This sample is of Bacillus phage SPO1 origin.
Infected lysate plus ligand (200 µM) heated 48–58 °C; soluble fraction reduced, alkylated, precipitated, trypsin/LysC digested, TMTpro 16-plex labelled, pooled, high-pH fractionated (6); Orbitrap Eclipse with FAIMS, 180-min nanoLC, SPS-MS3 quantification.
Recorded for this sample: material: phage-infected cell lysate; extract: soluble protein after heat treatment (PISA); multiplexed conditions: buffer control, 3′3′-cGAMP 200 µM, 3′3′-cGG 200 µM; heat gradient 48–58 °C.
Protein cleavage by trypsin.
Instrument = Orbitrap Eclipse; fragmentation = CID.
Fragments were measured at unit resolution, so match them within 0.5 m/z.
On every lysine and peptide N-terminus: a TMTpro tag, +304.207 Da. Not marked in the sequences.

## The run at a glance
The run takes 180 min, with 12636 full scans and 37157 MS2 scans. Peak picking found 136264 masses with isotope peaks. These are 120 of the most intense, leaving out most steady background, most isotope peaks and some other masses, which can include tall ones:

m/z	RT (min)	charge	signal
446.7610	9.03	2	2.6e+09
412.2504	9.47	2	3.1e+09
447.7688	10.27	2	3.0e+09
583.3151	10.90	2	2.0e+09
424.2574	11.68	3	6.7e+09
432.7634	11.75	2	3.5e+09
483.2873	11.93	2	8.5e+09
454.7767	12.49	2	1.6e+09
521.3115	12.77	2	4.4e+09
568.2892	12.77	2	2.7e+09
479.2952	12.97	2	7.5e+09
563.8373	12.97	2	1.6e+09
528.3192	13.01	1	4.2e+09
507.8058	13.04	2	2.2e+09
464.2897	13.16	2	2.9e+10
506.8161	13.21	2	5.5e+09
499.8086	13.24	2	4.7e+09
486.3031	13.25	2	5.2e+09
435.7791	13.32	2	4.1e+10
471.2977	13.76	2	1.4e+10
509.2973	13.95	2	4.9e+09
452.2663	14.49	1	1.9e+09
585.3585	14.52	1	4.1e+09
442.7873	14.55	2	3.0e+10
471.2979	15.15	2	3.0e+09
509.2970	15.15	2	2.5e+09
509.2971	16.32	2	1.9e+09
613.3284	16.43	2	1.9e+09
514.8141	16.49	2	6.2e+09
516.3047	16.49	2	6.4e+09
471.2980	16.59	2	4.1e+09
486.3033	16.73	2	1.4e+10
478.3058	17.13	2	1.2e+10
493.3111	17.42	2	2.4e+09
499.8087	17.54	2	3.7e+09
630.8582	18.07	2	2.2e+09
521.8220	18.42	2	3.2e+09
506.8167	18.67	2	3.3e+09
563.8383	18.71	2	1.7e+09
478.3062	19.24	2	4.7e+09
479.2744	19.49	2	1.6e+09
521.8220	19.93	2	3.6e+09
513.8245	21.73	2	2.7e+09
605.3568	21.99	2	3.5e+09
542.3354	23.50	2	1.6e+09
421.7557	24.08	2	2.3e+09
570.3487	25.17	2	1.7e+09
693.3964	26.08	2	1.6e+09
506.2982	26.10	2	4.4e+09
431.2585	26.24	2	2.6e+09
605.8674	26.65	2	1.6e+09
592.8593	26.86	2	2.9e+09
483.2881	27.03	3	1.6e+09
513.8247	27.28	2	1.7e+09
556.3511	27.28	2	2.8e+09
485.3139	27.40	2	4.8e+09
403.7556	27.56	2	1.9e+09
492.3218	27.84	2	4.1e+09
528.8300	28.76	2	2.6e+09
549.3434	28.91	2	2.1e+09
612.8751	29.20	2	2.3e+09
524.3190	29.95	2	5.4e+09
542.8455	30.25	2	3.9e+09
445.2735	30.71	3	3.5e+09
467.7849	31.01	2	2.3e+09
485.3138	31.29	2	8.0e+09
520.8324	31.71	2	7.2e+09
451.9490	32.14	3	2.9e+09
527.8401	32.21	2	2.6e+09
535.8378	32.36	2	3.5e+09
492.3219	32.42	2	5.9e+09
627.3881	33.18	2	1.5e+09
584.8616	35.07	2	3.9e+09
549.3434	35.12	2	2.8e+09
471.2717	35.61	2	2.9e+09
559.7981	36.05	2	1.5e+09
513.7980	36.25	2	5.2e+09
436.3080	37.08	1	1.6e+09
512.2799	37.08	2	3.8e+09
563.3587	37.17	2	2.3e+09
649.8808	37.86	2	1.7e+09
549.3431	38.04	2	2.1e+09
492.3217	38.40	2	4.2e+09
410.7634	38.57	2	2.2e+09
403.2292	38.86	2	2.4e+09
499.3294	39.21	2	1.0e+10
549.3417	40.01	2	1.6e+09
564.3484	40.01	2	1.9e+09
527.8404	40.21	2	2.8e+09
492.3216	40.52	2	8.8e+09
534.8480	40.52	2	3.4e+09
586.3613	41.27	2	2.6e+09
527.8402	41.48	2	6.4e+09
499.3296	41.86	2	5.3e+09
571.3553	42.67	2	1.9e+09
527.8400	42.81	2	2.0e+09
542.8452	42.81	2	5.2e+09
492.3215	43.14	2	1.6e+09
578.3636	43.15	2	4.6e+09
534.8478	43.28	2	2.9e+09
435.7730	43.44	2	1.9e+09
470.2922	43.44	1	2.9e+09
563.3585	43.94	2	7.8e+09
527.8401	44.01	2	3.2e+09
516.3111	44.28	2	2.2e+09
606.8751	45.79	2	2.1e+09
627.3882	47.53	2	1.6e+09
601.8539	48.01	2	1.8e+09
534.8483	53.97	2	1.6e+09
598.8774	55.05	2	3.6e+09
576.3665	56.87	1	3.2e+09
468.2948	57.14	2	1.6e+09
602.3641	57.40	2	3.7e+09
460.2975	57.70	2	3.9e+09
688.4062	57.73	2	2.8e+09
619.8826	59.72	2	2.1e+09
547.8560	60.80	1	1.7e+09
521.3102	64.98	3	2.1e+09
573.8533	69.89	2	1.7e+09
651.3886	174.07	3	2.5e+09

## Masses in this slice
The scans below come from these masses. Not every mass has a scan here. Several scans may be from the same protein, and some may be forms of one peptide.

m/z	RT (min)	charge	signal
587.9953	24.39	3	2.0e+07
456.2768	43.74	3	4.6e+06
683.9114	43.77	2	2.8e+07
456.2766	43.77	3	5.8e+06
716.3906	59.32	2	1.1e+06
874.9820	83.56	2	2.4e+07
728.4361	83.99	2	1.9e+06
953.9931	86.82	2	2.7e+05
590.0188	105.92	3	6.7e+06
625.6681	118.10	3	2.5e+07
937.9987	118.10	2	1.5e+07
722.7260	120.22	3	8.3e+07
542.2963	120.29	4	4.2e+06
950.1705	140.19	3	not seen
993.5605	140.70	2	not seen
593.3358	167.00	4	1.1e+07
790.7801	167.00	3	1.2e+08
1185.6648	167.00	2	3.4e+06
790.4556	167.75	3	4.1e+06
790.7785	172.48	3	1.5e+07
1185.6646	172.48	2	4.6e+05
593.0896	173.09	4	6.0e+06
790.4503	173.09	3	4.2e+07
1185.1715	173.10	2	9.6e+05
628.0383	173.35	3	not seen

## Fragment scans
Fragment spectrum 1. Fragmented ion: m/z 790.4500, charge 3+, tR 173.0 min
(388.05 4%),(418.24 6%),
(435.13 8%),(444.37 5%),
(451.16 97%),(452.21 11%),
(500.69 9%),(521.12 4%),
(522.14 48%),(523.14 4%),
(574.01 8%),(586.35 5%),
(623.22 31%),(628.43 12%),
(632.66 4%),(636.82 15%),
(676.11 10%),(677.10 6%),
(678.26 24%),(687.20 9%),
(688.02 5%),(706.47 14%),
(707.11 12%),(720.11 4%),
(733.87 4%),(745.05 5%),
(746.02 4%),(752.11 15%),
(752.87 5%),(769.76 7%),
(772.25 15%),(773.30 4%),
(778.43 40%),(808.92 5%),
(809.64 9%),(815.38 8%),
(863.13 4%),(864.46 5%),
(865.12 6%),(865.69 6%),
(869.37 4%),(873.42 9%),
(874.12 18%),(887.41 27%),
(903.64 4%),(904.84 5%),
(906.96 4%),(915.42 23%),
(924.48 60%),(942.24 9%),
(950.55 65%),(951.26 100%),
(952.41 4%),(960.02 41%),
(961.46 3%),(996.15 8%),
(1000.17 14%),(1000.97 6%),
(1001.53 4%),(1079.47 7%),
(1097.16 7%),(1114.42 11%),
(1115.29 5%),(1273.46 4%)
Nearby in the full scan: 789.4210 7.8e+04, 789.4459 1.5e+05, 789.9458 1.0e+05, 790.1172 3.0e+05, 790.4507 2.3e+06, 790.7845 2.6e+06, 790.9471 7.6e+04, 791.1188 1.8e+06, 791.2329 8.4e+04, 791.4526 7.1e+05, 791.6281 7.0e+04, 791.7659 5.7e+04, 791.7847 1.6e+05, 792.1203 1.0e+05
Call: IGVLTVLNGTTDEETAK (prob. 99%)
Peak labels:
* 418.24 = b1+
* 451.16 = y1+
* 452.21 = y1+ isotope
* 500.69 = b7++
* 522.14 = y2+
* 523.14 = y2+ isotope
* 574.01 = b3+
* 586.35 = b9++
* 623.22 = y3+
* 628.43 = y9++
* 636.82 = b10++
* 676.11 = y10-H2O++
* 678.26 = b11-H2O++
* 687.20 = b4+ or b11++
* 752.11 = y4+
* 809.64 = b13++
* 869.37 = b6-H2O+
* 874.12 = b14++
* 887.41 = b6+
* 915.42 = b15-H2O++
* 924.48 = b15++
* 960.02 = b16++
* 996.15 = y6+
* 1114.42 = b8+
* 1115.29 = b8+ isotope

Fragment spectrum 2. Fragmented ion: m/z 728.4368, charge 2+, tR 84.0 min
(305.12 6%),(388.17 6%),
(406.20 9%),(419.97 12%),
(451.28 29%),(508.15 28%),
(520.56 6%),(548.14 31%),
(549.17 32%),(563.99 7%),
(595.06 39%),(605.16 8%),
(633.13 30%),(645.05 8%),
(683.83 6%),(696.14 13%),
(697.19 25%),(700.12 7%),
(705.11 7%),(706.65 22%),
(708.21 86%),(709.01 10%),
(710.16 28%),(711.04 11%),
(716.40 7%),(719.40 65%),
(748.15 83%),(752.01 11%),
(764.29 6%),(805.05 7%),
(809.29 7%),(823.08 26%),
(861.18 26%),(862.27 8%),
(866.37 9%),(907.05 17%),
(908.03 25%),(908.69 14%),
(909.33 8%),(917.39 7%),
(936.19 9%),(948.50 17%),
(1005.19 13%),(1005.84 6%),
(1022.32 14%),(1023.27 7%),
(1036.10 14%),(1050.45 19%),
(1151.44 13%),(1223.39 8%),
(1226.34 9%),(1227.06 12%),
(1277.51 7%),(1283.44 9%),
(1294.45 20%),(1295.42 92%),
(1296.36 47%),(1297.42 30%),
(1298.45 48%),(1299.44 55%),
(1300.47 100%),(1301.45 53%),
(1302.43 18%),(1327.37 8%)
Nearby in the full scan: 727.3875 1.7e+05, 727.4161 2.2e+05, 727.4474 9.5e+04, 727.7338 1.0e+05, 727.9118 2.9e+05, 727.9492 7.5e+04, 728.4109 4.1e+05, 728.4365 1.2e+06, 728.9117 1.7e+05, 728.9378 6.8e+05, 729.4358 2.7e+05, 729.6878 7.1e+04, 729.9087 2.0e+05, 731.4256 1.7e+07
Call: TNIDLSGK (prob. 99%)
Peak labels:
* 406.20 = b1+
* 451.28 = y1+
* 508.15 = y2+
* 595.06 = y3+
* 605.16 = a3+
* 633.13 = b3+
* 708.21 = y4+
* 709.01 = y4+ isotope
* 719.40 = precursor-H2O++
* 748.15 = b4+
* 805.05 = y5-H2O+
* 823.08 = y5+
* 861.18 = b5+
* 862.27 = b5+ isotope
* 936.19 = y6+
* 948.50 = b6+
* 1005.19 = b7+
* 1050.45 = y7+

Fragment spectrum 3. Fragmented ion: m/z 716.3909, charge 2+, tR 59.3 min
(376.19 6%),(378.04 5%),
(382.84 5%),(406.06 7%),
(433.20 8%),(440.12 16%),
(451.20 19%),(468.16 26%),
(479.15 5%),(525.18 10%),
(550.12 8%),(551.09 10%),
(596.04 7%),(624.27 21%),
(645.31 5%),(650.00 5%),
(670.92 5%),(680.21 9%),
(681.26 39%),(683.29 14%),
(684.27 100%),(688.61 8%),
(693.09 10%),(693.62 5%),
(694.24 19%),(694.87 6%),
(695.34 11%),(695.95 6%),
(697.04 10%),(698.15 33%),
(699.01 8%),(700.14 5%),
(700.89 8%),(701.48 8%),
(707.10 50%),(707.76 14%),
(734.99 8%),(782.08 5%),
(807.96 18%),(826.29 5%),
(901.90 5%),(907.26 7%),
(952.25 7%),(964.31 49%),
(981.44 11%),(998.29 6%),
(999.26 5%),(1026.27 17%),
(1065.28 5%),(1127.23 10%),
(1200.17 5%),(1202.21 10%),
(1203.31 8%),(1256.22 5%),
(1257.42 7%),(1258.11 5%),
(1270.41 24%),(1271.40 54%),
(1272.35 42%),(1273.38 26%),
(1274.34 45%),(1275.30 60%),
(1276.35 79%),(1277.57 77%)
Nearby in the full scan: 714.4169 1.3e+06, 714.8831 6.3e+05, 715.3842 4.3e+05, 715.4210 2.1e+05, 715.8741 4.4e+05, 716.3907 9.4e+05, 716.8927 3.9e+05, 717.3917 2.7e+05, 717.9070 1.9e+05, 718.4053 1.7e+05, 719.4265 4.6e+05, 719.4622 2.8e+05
Call: YGVSASTISSR (prob. 98%)
Peak labels:
* 440.12 = a1+
* 468.16 = b1+
* 525.18 = b2+
* 624.27 = b3+
* 683.29 = a4+
* 693.09 = b4-H2O+
* 707.10 = precursor-H2O++
* 907.26 = y9+
* 952.25 = b7-H2O+
* 964.31 = y10+
* 1257.42 = b10+

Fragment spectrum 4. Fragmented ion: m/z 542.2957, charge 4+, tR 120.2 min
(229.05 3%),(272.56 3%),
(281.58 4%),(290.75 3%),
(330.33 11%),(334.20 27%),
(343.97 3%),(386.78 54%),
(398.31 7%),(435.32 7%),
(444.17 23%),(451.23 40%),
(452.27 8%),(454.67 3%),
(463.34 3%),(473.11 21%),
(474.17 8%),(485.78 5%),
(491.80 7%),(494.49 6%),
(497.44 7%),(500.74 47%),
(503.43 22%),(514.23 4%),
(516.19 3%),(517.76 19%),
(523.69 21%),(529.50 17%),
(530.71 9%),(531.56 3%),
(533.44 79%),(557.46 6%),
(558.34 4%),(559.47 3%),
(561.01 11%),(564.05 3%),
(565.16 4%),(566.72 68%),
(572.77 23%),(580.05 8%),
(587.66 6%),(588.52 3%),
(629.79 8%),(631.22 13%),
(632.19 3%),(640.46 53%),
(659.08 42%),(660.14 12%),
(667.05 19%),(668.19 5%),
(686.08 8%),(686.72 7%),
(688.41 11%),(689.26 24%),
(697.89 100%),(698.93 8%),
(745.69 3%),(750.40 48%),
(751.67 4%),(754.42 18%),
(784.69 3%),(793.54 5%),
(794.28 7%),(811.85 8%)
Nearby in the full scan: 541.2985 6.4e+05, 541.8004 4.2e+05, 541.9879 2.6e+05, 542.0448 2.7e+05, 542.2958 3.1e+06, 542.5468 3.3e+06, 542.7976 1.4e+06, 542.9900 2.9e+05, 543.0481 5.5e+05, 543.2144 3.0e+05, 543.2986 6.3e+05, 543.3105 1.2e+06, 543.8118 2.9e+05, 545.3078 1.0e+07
Call: PAADLDFSHIQSEK (prob. 99%)
Peak labels:
* 334.20 = y3++
* 386.78 = b5++
* 444.17 = b6++
* 451.23 = y1+
* 452.27 = y1+ isotope
* 473.11 = b2+
* 474.17 = b2+ isotope
* 503.43 = y10+++
* 516.19 = a3+
* 517.76 = b7++
* 561.01 = b8++
* 566.72 = y7++
* 580.05 = y2+
* 629.79 = b9++
* 631.22 = a4+ or y8-H2O++
* 640.46 = y8++
* 659.08 = b4+
* 660.14 = b4+ isotope
* 667.05 = y3+
* 668.19 = y3+ isotope
* 686.08 = b10++
* 697.89 = y9++
* 750.40 = b11++
* 754.42 = y10++
* 811.85 = y11++

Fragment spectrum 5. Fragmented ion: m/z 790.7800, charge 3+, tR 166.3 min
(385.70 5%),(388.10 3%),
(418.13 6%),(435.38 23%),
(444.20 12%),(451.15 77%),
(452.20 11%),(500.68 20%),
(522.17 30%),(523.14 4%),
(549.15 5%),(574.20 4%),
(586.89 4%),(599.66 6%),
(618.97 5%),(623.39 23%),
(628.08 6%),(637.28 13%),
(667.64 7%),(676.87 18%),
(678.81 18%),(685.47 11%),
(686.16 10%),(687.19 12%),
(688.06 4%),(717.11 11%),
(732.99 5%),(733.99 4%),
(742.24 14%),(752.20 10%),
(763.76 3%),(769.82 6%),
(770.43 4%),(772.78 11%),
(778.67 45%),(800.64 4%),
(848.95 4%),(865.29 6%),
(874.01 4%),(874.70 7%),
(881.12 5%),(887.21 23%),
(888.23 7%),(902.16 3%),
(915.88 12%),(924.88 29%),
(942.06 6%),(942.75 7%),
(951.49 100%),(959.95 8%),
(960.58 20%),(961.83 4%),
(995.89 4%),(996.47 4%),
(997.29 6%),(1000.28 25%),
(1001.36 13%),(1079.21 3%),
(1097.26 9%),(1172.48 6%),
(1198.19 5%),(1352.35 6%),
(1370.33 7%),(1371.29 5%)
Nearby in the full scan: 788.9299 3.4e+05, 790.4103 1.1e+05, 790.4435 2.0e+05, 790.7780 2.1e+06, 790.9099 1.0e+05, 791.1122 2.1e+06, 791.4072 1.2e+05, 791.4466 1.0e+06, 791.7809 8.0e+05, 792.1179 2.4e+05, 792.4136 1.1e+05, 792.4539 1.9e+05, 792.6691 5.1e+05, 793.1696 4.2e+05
Relative to scan 1, the neutral mass is about 0.99 Da heavier. The peaks in common include scan 1's b7++, b10++, b15++, y1+, y2+, y3+, y4+ and y6+.
Call: IGVLTVLN(deam)GTTDEETAK (prob. 95%)
Peak labels:
* 418.13 = b1+
* 444.20 = b6++
* 451.15 = y1+
* 452.20 = y1+ isotope
* 500.68 = b7++
* 522.17 = y2+
* 523.14 = y2+ isotope
* 574.20 = b3+
* 586.89 = b9++
* 599.66 = y8++
* 623.39 = y3+
* 637.28 = b10++
* 676.87 = y10-H2O++
* 678.81 = b11-H2O++
* 685.47 = y10++
* 687.19 = b4+
* 688.06 = b4+ isotope
* 742.24 = y11++
* 752.20 = y4+
* 865.29 = b14-H2O++
* 881.12 = y5+
* 887.21 = b6+
* 888.23 = b6+ isotope
* 915.88 = b15-H2O++
* 924.88 = b15++
* 951.49 = b16-H2O++
* 960.58 = b16++
* 996.47 = y6+
* 1000.28 = b7+
* 1001.36 = b7+ isotope
* 1097.26 = y7+
* 1172.48 = b9+
* 1370.33 = y10+
* 1371.29 = y10+ isotope

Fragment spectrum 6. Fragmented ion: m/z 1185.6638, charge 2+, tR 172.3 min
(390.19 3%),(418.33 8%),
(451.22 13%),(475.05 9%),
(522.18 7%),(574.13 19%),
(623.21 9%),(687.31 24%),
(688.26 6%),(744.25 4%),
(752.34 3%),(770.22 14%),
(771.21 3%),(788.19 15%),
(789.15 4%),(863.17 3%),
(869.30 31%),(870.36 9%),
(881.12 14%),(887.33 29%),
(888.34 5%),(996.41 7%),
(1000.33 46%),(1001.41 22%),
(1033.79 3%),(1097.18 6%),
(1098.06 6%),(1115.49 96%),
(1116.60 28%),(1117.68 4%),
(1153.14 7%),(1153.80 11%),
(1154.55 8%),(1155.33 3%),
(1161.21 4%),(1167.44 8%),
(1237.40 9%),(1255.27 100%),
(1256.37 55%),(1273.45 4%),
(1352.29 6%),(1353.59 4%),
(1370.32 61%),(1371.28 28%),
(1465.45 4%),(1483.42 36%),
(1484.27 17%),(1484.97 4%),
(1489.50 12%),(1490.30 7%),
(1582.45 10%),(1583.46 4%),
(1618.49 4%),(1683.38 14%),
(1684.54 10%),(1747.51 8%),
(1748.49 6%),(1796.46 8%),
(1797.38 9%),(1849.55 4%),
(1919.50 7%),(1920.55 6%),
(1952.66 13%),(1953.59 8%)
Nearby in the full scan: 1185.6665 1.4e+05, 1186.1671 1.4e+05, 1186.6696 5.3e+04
Same neutral mass as scan 5, at another charge, but 6 min later. Recurring here: that scan's y1+, y2+, y3+, y4+, y5+, y6+, y7+ and y10+.
Call: IGVLTVLN(deam)GTTDEETAK (prob. 99%)
Peak labels:
* 451.22 = y1+
* 475.05 = b2+
* 522.18 = y2+
* 574.13 = b3+
* 623.21 = y3+
* 687.31 = b4+
* 688.26 = b4+ isotope
* 752.34 = y4+
* 770.22 = b5-H2O+
* 771.21 = b5-H2O+ isotope
* 788.19 = b5+
* 789.15 = b5+ isotope
* 863.17 = y5-H2O+
* 869.30 = b6-H2O+
* 870.36 = b6-H2O+ isotope
* 881.12 = y5+
* 887.33 = b6+
* 888.34 = b6+ isotope
* 996.41 = y6+
* 1000.33 = b7+
* 1001.41 = b7+ isotope
* 1097.18 = y7+
* 1115.49 = b8+
* 1116.60 = b8+ isotope
* 1154.55 = b9-H2O+
* 1237.40 = y9-H2O+
* 1255.27 = y9+
* 1256.37 = y9+ isotope
* 1273.45 = b10+
* 1352.29 = y10-H2O+
* 1370.32 = y10+
* 1371.28 = y10+ isotope
* 1465.45 = y11-H2O+
* 1483.42 = y11+
* 1484.27 = y11+ isotope
* 1489.50 = b12+
* 1582.45 = y12+
* 1583.46 = y12+ isotope
* 1618.49 = b13+
* 1683.38 = y13+
* 1684.54 = y13+ isotope
* 1747.51 = b14+
* 1748.49 = b14+ isotope
* 1796.46 = y14+
* 1797.38 = y14+ isotope
* 1952.66 = y16+
* 1953.59 = y16+ isotope

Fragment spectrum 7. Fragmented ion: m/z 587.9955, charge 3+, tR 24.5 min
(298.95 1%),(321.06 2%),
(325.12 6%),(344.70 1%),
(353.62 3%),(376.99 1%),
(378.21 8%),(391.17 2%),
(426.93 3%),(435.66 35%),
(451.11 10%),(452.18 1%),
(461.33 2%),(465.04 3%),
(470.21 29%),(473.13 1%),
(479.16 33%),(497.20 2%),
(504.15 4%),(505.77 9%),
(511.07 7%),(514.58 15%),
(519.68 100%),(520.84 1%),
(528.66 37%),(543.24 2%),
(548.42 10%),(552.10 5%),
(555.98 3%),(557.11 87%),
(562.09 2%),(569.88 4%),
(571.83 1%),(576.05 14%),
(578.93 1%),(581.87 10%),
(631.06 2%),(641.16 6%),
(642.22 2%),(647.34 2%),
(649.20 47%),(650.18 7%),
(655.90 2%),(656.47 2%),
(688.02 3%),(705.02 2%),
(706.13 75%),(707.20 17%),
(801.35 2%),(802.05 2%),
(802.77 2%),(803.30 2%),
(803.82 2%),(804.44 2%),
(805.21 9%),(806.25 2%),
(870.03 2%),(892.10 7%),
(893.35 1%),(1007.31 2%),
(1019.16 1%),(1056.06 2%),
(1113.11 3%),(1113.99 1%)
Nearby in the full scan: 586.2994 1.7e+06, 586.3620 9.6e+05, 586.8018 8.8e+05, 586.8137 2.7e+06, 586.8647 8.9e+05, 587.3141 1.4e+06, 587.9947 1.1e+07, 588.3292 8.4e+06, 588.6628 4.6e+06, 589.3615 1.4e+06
Call: AQHNDSVGPTK (prob. 99%)
Peak labels:
* 321.06 = b3++
* 325.12 = y3++
* 353.62 = y4++
* 378.21 = b4++
* 435.66 = b5++
* 451.11 = y1+
* 452.18 = y1+ isotope
* 470.21 = b6-H2O++
* 479.16 = b6++
* 519.68 = b7-H2O++
* 528.66 = b7++
* 548.42 = b8-H2O++ or b8-NH3++
* 557.11 = b8++
* 581.87 = precursor-H2O+++
* 641.16 = b3+
* 642.22 = b3+ isotope
* 649.20 = y3+
* 650.18 = y3+ isotope
* 706.13 = y4+
* 707.20 = y4+ isotope
* 805.21 = y5+
* 806.25 = y5+ isotope

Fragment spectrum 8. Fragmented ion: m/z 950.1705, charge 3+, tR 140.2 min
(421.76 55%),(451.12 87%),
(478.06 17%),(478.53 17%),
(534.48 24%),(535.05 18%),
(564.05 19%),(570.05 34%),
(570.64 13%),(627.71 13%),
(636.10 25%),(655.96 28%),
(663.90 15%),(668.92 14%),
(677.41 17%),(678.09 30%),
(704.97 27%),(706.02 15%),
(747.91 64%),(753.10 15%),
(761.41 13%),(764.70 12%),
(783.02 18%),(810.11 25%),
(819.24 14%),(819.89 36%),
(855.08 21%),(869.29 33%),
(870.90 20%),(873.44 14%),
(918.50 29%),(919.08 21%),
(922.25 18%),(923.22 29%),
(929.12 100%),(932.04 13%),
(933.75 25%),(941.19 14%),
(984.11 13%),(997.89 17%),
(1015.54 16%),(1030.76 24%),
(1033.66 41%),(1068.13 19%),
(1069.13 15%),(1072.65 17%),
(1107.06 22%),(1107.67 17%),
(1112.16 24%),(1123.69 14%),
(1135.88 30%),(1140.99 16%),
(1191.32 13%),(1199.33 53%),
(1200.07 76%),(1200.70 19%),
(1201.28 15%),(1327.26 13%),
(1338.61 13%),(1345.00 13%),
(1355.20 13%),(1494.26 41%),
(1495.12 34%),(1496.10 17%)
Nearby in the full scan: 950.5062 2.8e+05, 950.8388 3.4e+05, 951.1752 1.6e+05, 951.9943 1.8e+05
Call: TLADHLLANTPADVEEAM(ox)GQK (prob. 99%)
Peak labels:
* 421.76 = b5++
* 451.12 = y1+
* 478.06 = b6++
* 534.48 = b7++
* 570.05 = b8++
* 636.10 = y3+
* 678.09 = b10++
* 704.97 = b4+
* 706.02 = b4+ isotope
* 747.91 = y11++
* 783.02 = y4+
* 810.11 = b13-H2O++
* 819.89 = b13++
* 855.08 = y13++
* 869.29 = b14++
* 997.89 = b16++
* 1033.66 = b17++
* 1072.65 = y17++
* 1107.06 = b18++
* 1112.16 = y7+
* 1135.88 = b19++
* 1200.07 = b20++
* 1494.26 = y11+
* 1495.12 = y11+ isotope

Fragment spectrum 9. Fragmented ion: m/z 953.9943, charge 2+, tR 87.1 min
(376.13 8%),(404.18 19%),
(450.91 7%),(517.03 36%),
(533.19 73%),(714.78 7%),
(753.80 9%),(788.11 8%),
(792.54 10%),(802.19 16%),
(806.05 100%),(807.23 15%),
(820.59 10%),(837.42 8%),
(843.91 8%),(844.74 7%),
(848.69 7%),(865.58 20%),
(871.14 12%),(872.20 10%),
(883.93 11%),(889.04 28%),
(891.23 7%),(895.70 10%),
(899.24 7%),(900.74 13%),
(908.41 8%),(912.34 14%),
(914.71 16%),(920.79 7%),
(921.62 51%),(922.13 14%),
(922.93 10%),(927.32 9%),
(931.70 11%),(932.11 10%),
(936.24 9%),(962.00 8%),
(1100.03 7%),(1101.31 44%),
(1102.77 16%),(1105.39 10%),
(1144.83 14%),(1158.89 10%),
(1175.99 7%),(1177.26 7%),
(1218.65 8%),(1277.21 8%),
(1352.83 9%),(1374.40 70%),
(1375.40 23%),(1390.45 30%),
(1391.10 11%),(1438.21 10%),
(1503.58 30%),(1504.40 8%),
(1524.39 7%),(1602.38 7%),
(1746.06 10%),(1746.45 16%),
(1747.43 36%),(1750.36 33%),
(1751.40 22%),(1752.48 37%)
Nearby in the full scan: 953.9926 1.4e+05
Call: VEPTASPDAW(diox)VVSGR (prob. 85%)
Peak labels:
* 376.13 = a1+
* 404.18 = b1+
* 517.03 = y5+
* 533.19 = b2+
* 788.11 = y7-H2O+
* 802.19 = b5+
* 806.05 = y7+
* 807.23 = y7+ isotope
* 871.14 = b6-H2O+
* 889.04 = b6+
* 1101.31 = b8+
* 1105.39 = y10+
* 1277.21 = y12+
* 1374.40 = y13+
* 1375.40 = y13+ isotope
* 1390.45 = b10+
* 1503.58 = y14+
* 1504.40 = y14+ isotope

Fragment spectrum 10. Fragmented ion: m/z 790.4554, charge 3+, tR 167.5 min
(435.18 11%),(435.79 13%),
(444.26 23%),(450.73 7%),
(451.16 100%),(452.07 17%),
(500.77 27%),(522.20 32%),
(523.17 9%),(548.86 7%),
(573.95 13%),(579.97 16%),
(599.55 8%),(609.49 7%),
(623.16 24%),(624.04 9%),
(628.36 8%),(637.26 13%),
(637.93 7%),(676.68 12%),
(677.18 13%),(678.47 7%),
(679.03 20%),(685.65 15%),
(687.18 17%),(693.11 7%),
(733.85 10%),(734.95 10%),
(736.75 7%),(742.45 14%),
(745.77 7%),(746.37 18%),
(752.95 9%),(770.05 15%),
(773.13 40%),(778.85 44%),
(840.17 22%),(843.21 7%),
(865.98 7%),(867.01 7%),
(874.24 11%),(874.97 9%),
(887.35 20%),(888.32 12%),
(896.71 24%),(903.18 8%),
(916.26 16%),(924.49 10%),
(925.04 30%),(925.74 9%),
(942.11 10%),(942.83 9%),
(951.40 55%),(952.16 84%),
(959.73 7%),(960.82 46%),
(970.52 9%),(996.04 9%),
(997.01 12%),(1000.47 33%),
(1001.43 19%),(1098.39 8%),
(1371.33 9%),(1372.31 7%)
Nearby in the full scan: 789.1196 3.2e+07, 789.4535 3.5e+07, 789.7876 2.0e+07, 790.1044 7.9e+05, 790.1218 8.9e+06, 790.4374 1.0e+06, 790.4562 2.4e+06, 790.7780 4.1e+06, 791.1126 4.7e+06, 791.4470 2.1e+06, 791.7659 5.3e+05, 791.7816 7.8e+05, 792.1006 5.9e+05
Same precursor as scan 1, but 6 min earlier. The peaks in common include that scan's b6+, b14++, b15++, b16++, y1+, y2+, y3+ and y9++.
Call: IGVLTVLNGTTDEETAK (prob. 90%)
Peak labels:
* 451.16 = y1+
* 452.07 = y1+ isotope
* 522.20 = y2+
* 523.17 = y2+ isotope
* 548.86 = b8-H2O++
* 599.55 = y8++
* 623.16 = y3+
* 624.04 = y3+ isotope
* 628.36 = y9++
* 678.47 = b11-H2O++
* 685.65 = y10++
* 687.18 = b4+ or b11++
* 874.24 = b14++
* 887.35 = b6+
* 888.32 = b6+ isotope
* 924.49 = b15++
* 959.73 = b16++
* 1000.47 = b7+
* 1001.43 = b7+ isotope

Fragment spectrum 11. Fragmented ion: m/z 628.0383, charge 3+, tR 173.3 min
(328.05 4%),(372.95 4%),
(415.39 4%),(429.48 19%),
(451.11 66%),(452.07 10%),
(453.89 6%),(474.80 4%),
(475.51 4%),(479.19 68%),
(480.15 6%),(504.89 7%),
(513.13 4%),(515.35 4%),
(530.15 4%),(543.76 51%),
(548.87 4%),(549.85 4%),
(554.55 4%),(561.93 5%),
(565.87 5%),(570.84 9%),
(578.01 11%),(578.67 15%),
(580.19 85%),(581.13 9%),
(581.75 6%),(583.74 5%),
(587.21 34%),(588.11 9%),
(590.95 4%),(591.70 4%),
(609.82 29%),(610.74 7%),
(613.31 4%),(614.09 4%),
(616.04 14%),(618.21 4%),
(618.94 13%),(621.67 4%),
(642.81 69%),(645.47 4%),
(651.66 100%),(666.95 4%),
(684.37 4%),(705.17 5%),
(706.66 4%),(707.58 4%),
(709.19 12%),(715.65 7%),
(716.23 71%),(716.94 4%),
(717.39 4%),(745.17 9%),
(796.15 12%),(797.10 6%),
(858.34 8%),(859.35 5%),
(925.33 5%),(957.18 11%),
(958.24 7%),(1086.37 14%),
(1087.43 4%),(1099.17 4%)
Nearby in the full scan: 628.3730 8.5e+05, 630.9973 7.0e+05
Call: VVIELVESEEK (prob. 99%)
Peak labels:
* 429.48 = b5++
* 451.11 = y1+
* 452.07 = y1+ isotope
* 479.19 = b6++
* 543.76 = b7++
* 578.01 = b8-H2O++
* 580.19 = y2+
* 581.13 = y2+ isotope
* 587.21 = b8++
* 616.04 = b3+
* 642.81 = b9-H2O++
* 651.66 = b9++
* 709.19 = y3+
* 716.23 = b10++
* 745.17 = b4+
* 796.15 = y4+
* 797.10 = y4+ isotope
* 858.34 = b5+
* 859.35 = b5+ isotope
* 925.33 = y5+
* 1086.37 = b7+
* 1087.43 = b7+ isotope

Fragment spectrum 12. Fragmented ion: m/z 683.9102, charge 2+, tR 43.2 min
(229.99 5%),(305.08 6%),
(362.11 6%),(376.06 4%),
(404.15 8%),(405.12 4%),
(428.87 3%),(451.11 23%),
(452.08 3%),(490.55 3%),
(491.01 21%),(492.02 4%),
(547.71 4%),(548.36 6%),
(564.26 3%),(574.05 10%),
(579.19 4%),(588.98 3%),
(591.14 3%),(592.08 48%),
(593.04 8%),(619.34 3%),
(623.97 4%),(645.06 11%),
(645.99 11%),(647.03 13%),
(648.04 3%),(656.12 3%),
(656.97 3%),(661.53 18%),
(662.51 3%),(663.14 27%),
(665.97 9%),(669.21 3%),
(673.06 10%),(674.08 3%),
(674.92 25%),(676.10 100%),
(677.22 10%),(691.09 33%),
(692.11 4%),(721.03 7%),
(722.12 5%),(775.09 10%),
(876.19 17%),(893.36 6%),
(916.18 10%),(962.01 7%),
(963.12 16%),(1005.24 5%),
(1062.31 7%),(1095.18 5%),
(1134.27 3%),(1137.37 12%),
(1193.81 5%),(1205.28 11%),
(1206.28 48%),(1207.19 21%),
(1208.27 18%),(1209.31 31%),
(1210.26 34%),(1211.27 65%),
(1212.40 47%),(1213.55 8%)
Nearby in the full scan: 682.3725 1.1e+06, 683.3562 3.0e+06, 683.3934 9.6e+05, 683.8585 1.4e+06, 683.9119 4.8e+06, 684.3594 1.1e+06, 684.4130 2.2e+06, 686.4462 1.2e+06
Call: GETVPQK (prob. 99%)
Peak labels:
* 362.11 = b1+
* 451.11 = y1+
* 452.08 = y1+ isotope
* 491.01 = b2+
* 492.02 = b2+ isotope
* 564.26 = a3+
* 574.05 = b3-H2O+
* 579.19 = y2+
* 592.08 = b3+
* 593.04 = b3+ isotope
* 663.14 = a4+
* 673.06 = b4-H2O+
* 674.08 = b4-H2O+ isotope
* 674.92 = precursor-H2O++
* 676.10 = y3+
* 677.22 = y3+ isotope
* 691.09 = b4+
* 692.11 = b4+ isotope
* 775.09 = y4+
* 876.19 = y5+
* 916.18 = b6+
* 1005.24 = y6+

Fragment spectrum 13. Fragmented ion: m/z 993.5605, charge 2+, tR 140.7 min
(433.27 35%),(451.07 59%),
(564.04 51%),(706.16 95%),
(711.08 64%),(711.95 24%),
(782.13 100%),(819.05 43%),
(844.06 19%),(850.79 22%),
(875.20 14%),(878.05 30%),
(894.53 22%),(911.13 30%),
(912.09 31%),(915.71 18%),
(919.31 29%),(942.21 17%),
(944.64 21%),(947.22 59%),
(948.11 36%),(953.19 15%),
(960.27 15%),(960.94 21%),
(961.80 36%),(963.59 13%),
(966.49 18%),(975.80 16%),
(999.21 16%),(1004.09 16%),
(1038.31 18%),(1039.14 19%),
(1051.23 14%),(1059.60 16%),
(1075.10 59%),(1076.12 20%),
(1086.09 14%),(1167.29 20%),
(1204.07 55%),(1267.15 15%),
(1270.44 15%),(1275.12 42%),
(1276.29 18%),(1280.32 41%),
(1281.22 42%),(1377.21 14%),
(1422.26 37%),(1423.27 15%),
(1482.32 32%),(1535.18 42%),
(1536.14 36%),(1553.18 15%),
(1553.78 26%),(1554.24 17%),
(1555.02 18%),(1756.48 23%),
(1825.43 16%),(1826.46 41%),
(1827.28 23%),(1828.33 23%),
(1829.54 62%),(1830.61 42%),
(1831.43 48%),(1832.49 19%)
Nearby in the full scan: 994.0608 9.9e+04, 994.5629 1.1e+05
Call: QASDLQGAEAFLK (prob. 99%)
Peak labels:
* 451.07 = y1+
* 564.04 = y2+
* 706.16 = b4+
* 711.08 = y3+
* 711.95 = y3+ isotope
* 782.13 = y4+
* 819.05 = b5+
* 911.13 = y5+
* 947.22 = b6+
* 948.11 = b6+ isotope
* 1004.09 = b7+
* 1039.14 = y7+
* 1075.10 = b8+
* 1076.12 = b8+ isotope
* 1167.29 = y8+
* 1280.32 = y9+
* 1281.22 = y9+ isotope
* 1422.26 = b11+
* 1423.27 = b11+ isotope
* 1482.32 = y11+

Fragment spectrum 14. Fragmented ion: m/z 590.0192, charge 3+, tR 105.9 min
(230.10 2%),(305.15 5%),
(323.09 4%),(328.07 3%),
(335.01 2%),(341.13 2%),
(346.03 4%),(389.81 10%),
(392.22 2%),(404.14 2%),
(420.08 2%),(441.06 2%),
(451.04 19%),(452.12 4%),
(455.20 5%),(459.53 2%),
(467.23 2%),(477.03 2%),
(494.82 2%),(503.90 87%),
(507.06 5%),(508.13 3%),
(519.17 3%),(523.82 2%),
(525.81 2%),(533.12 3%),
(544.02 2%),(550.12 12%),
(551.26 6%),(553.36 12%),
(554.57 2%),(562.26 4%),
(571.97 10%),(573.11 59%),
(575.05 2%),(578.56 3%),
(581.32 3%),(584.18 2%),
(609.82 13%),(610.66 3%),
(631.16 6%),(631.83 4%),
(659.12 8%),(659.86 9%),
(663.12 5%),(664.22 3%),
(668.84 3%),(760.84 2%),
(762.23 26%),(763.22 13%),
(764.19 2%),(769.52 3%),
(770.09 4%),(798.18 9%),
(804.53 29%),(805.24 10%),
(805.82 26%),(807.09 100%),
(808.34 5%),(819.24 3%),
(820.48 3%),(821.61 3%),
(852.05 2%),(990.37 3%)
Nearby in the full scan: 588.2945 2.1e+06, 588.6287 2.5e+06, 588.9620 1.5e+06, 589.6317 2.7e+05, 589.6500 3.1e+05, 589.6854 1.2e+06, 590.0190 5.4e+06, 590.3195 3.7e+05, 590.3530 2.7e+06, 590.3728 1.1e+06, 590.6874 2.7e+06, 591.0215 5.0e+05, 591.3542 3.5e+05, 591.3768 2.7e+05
Call: SDRDLDVLVK (prob. 99%)
Peak labels:
* 389.81 = b4++
* 451.04 = y1+
* 452.12 = y1+ isotope
* 503.90 = b6++
* 507.06 = b2+
* 533.12 = y2-NH3+
* 550.12 = y2+
* 553.36 = y7++ or b7++
* 609.82 = b8++
* 631.16 = y8++
* 659.12 = b9++
* 663.12 = b3+
* 762.23 = y4+
* 763.22 = y4+ isotope
* 990.37 = y6+

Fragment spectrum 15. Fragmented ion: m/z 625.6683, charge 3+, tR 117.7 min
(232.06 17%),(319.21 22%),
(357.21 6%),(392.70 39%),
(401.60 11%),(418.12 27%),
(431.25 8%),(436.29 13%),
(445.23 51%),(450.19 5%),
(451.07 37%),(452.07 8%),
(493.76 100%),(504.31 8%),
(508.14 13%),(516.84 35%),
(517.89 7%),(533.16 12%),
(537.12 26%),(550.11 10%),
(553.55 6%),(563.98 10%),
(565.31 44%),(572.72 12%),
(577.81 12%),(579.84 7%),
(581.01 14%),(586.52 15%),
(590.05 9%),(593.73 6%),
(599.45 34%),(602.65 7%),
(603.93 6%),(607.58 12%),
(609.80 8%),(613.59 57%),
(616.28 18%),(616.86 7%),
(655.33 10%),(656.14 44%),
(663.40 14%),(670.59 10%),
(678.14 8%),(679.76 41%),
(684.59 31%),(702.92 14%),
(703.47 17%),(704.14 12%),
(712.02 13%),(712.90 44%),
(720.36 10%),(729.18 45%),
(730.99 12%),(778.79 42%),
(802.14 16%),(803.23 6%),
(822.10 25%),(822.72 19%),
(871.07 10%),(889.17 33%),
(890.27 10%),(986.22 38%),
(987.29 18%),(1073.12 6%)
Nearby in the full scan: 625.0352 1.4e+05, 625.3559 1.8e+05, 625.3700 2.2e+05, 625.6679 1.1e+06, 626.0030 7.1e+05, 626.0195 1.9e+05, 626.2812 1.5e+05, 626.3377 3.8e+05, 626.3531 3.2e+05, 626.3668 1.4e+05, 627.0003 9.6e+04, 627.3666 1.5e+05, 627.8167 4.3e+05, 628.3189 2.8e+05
Relative to scan 9, this peptide measures about 31.99 Da lighter. Recurring here: that scan's b2+, b5+ and y5+. Moved by the same mass: that scan's y10+ to 1073.12.
Call: VEPTASPDAWVVSGR (prob. 99%)
Peak labels:
* 232.06 = y2+
* 418.12 = y4+
* 445.23 = y8++
* 493.76 = b7++ or y9++
* 516.84 = y5+
* 517.89 = y5+ isotope
* 533.16 = b2+
* 537.12 = y10++
* 572.72 = y11++
* 577.81 = b9-H2O++
* 586.52 = b9++
* 670.59 = b10-H2O++
* 679.76 = b10++
* 720.36 = b11-H2O++
* 729.18 = b11++
* 730.99 = b4+
* 778.79 = b12++
* 802.14 = b5+
* 803.23 = b5+ isotope
* 822.10 = b13++
* 889.17 = y8+ or b6+
* 986.22 = y9+ or b7+
* 1073.12 = y10+

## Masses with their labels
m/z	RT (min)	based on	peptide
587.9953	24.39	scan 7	AQHNDSVGPTK
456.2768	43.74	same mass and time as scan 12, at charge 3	GETVPQK
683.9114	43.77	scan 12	GETVPQK
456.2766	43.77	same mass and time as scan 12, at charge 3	GETVPQK
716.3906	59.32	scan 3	YGVSASTISSR
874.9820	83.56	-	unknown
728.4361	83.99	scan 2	TNIDLSGK
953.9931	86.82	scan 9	VEPTASPDAW(diox)VVSGR
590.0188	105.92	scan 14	SDRDLDVLVK
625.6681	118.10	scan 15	VEPTASPDAWVVSGR
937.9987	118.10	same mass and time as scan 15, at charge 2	VEPTASPDAWVVSGR
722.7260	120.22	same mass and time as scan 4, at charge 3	PAADLDFSHIQSEK
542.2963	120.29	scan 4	PAADLDFSHIQSEK
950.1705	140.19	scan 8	TLADHLLANTPADVEEAM(ox)GQK
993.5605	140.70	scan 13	QASDLQGAEAFLK
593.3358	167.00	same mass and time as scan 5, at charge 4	IGVLTVLN(deam)GTTDEETAK
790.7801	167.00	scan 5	IGVLTVLN(deam)GTTDEETAK
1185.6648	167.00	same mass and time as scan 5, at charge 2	IGVLTVLN(deam)GTTDEETAK
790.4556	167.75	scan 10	IGVLTVLNGTTDEETAK
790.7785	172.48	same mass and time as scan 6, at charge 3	IGVLTVLN(deam)GTTDEETAK
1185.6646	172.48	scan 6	IGVLTVLN(deam)GTTDEETAK
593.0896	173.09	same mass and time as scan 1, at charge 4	IGVLTVLNGTTDEETAK
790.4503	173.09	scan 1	IGVLTVLNGTTDEETAK
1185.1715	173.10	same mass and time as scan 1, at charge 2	IGVLTVLNGTTDEETAK
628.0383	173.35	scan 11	VVIELVESEEK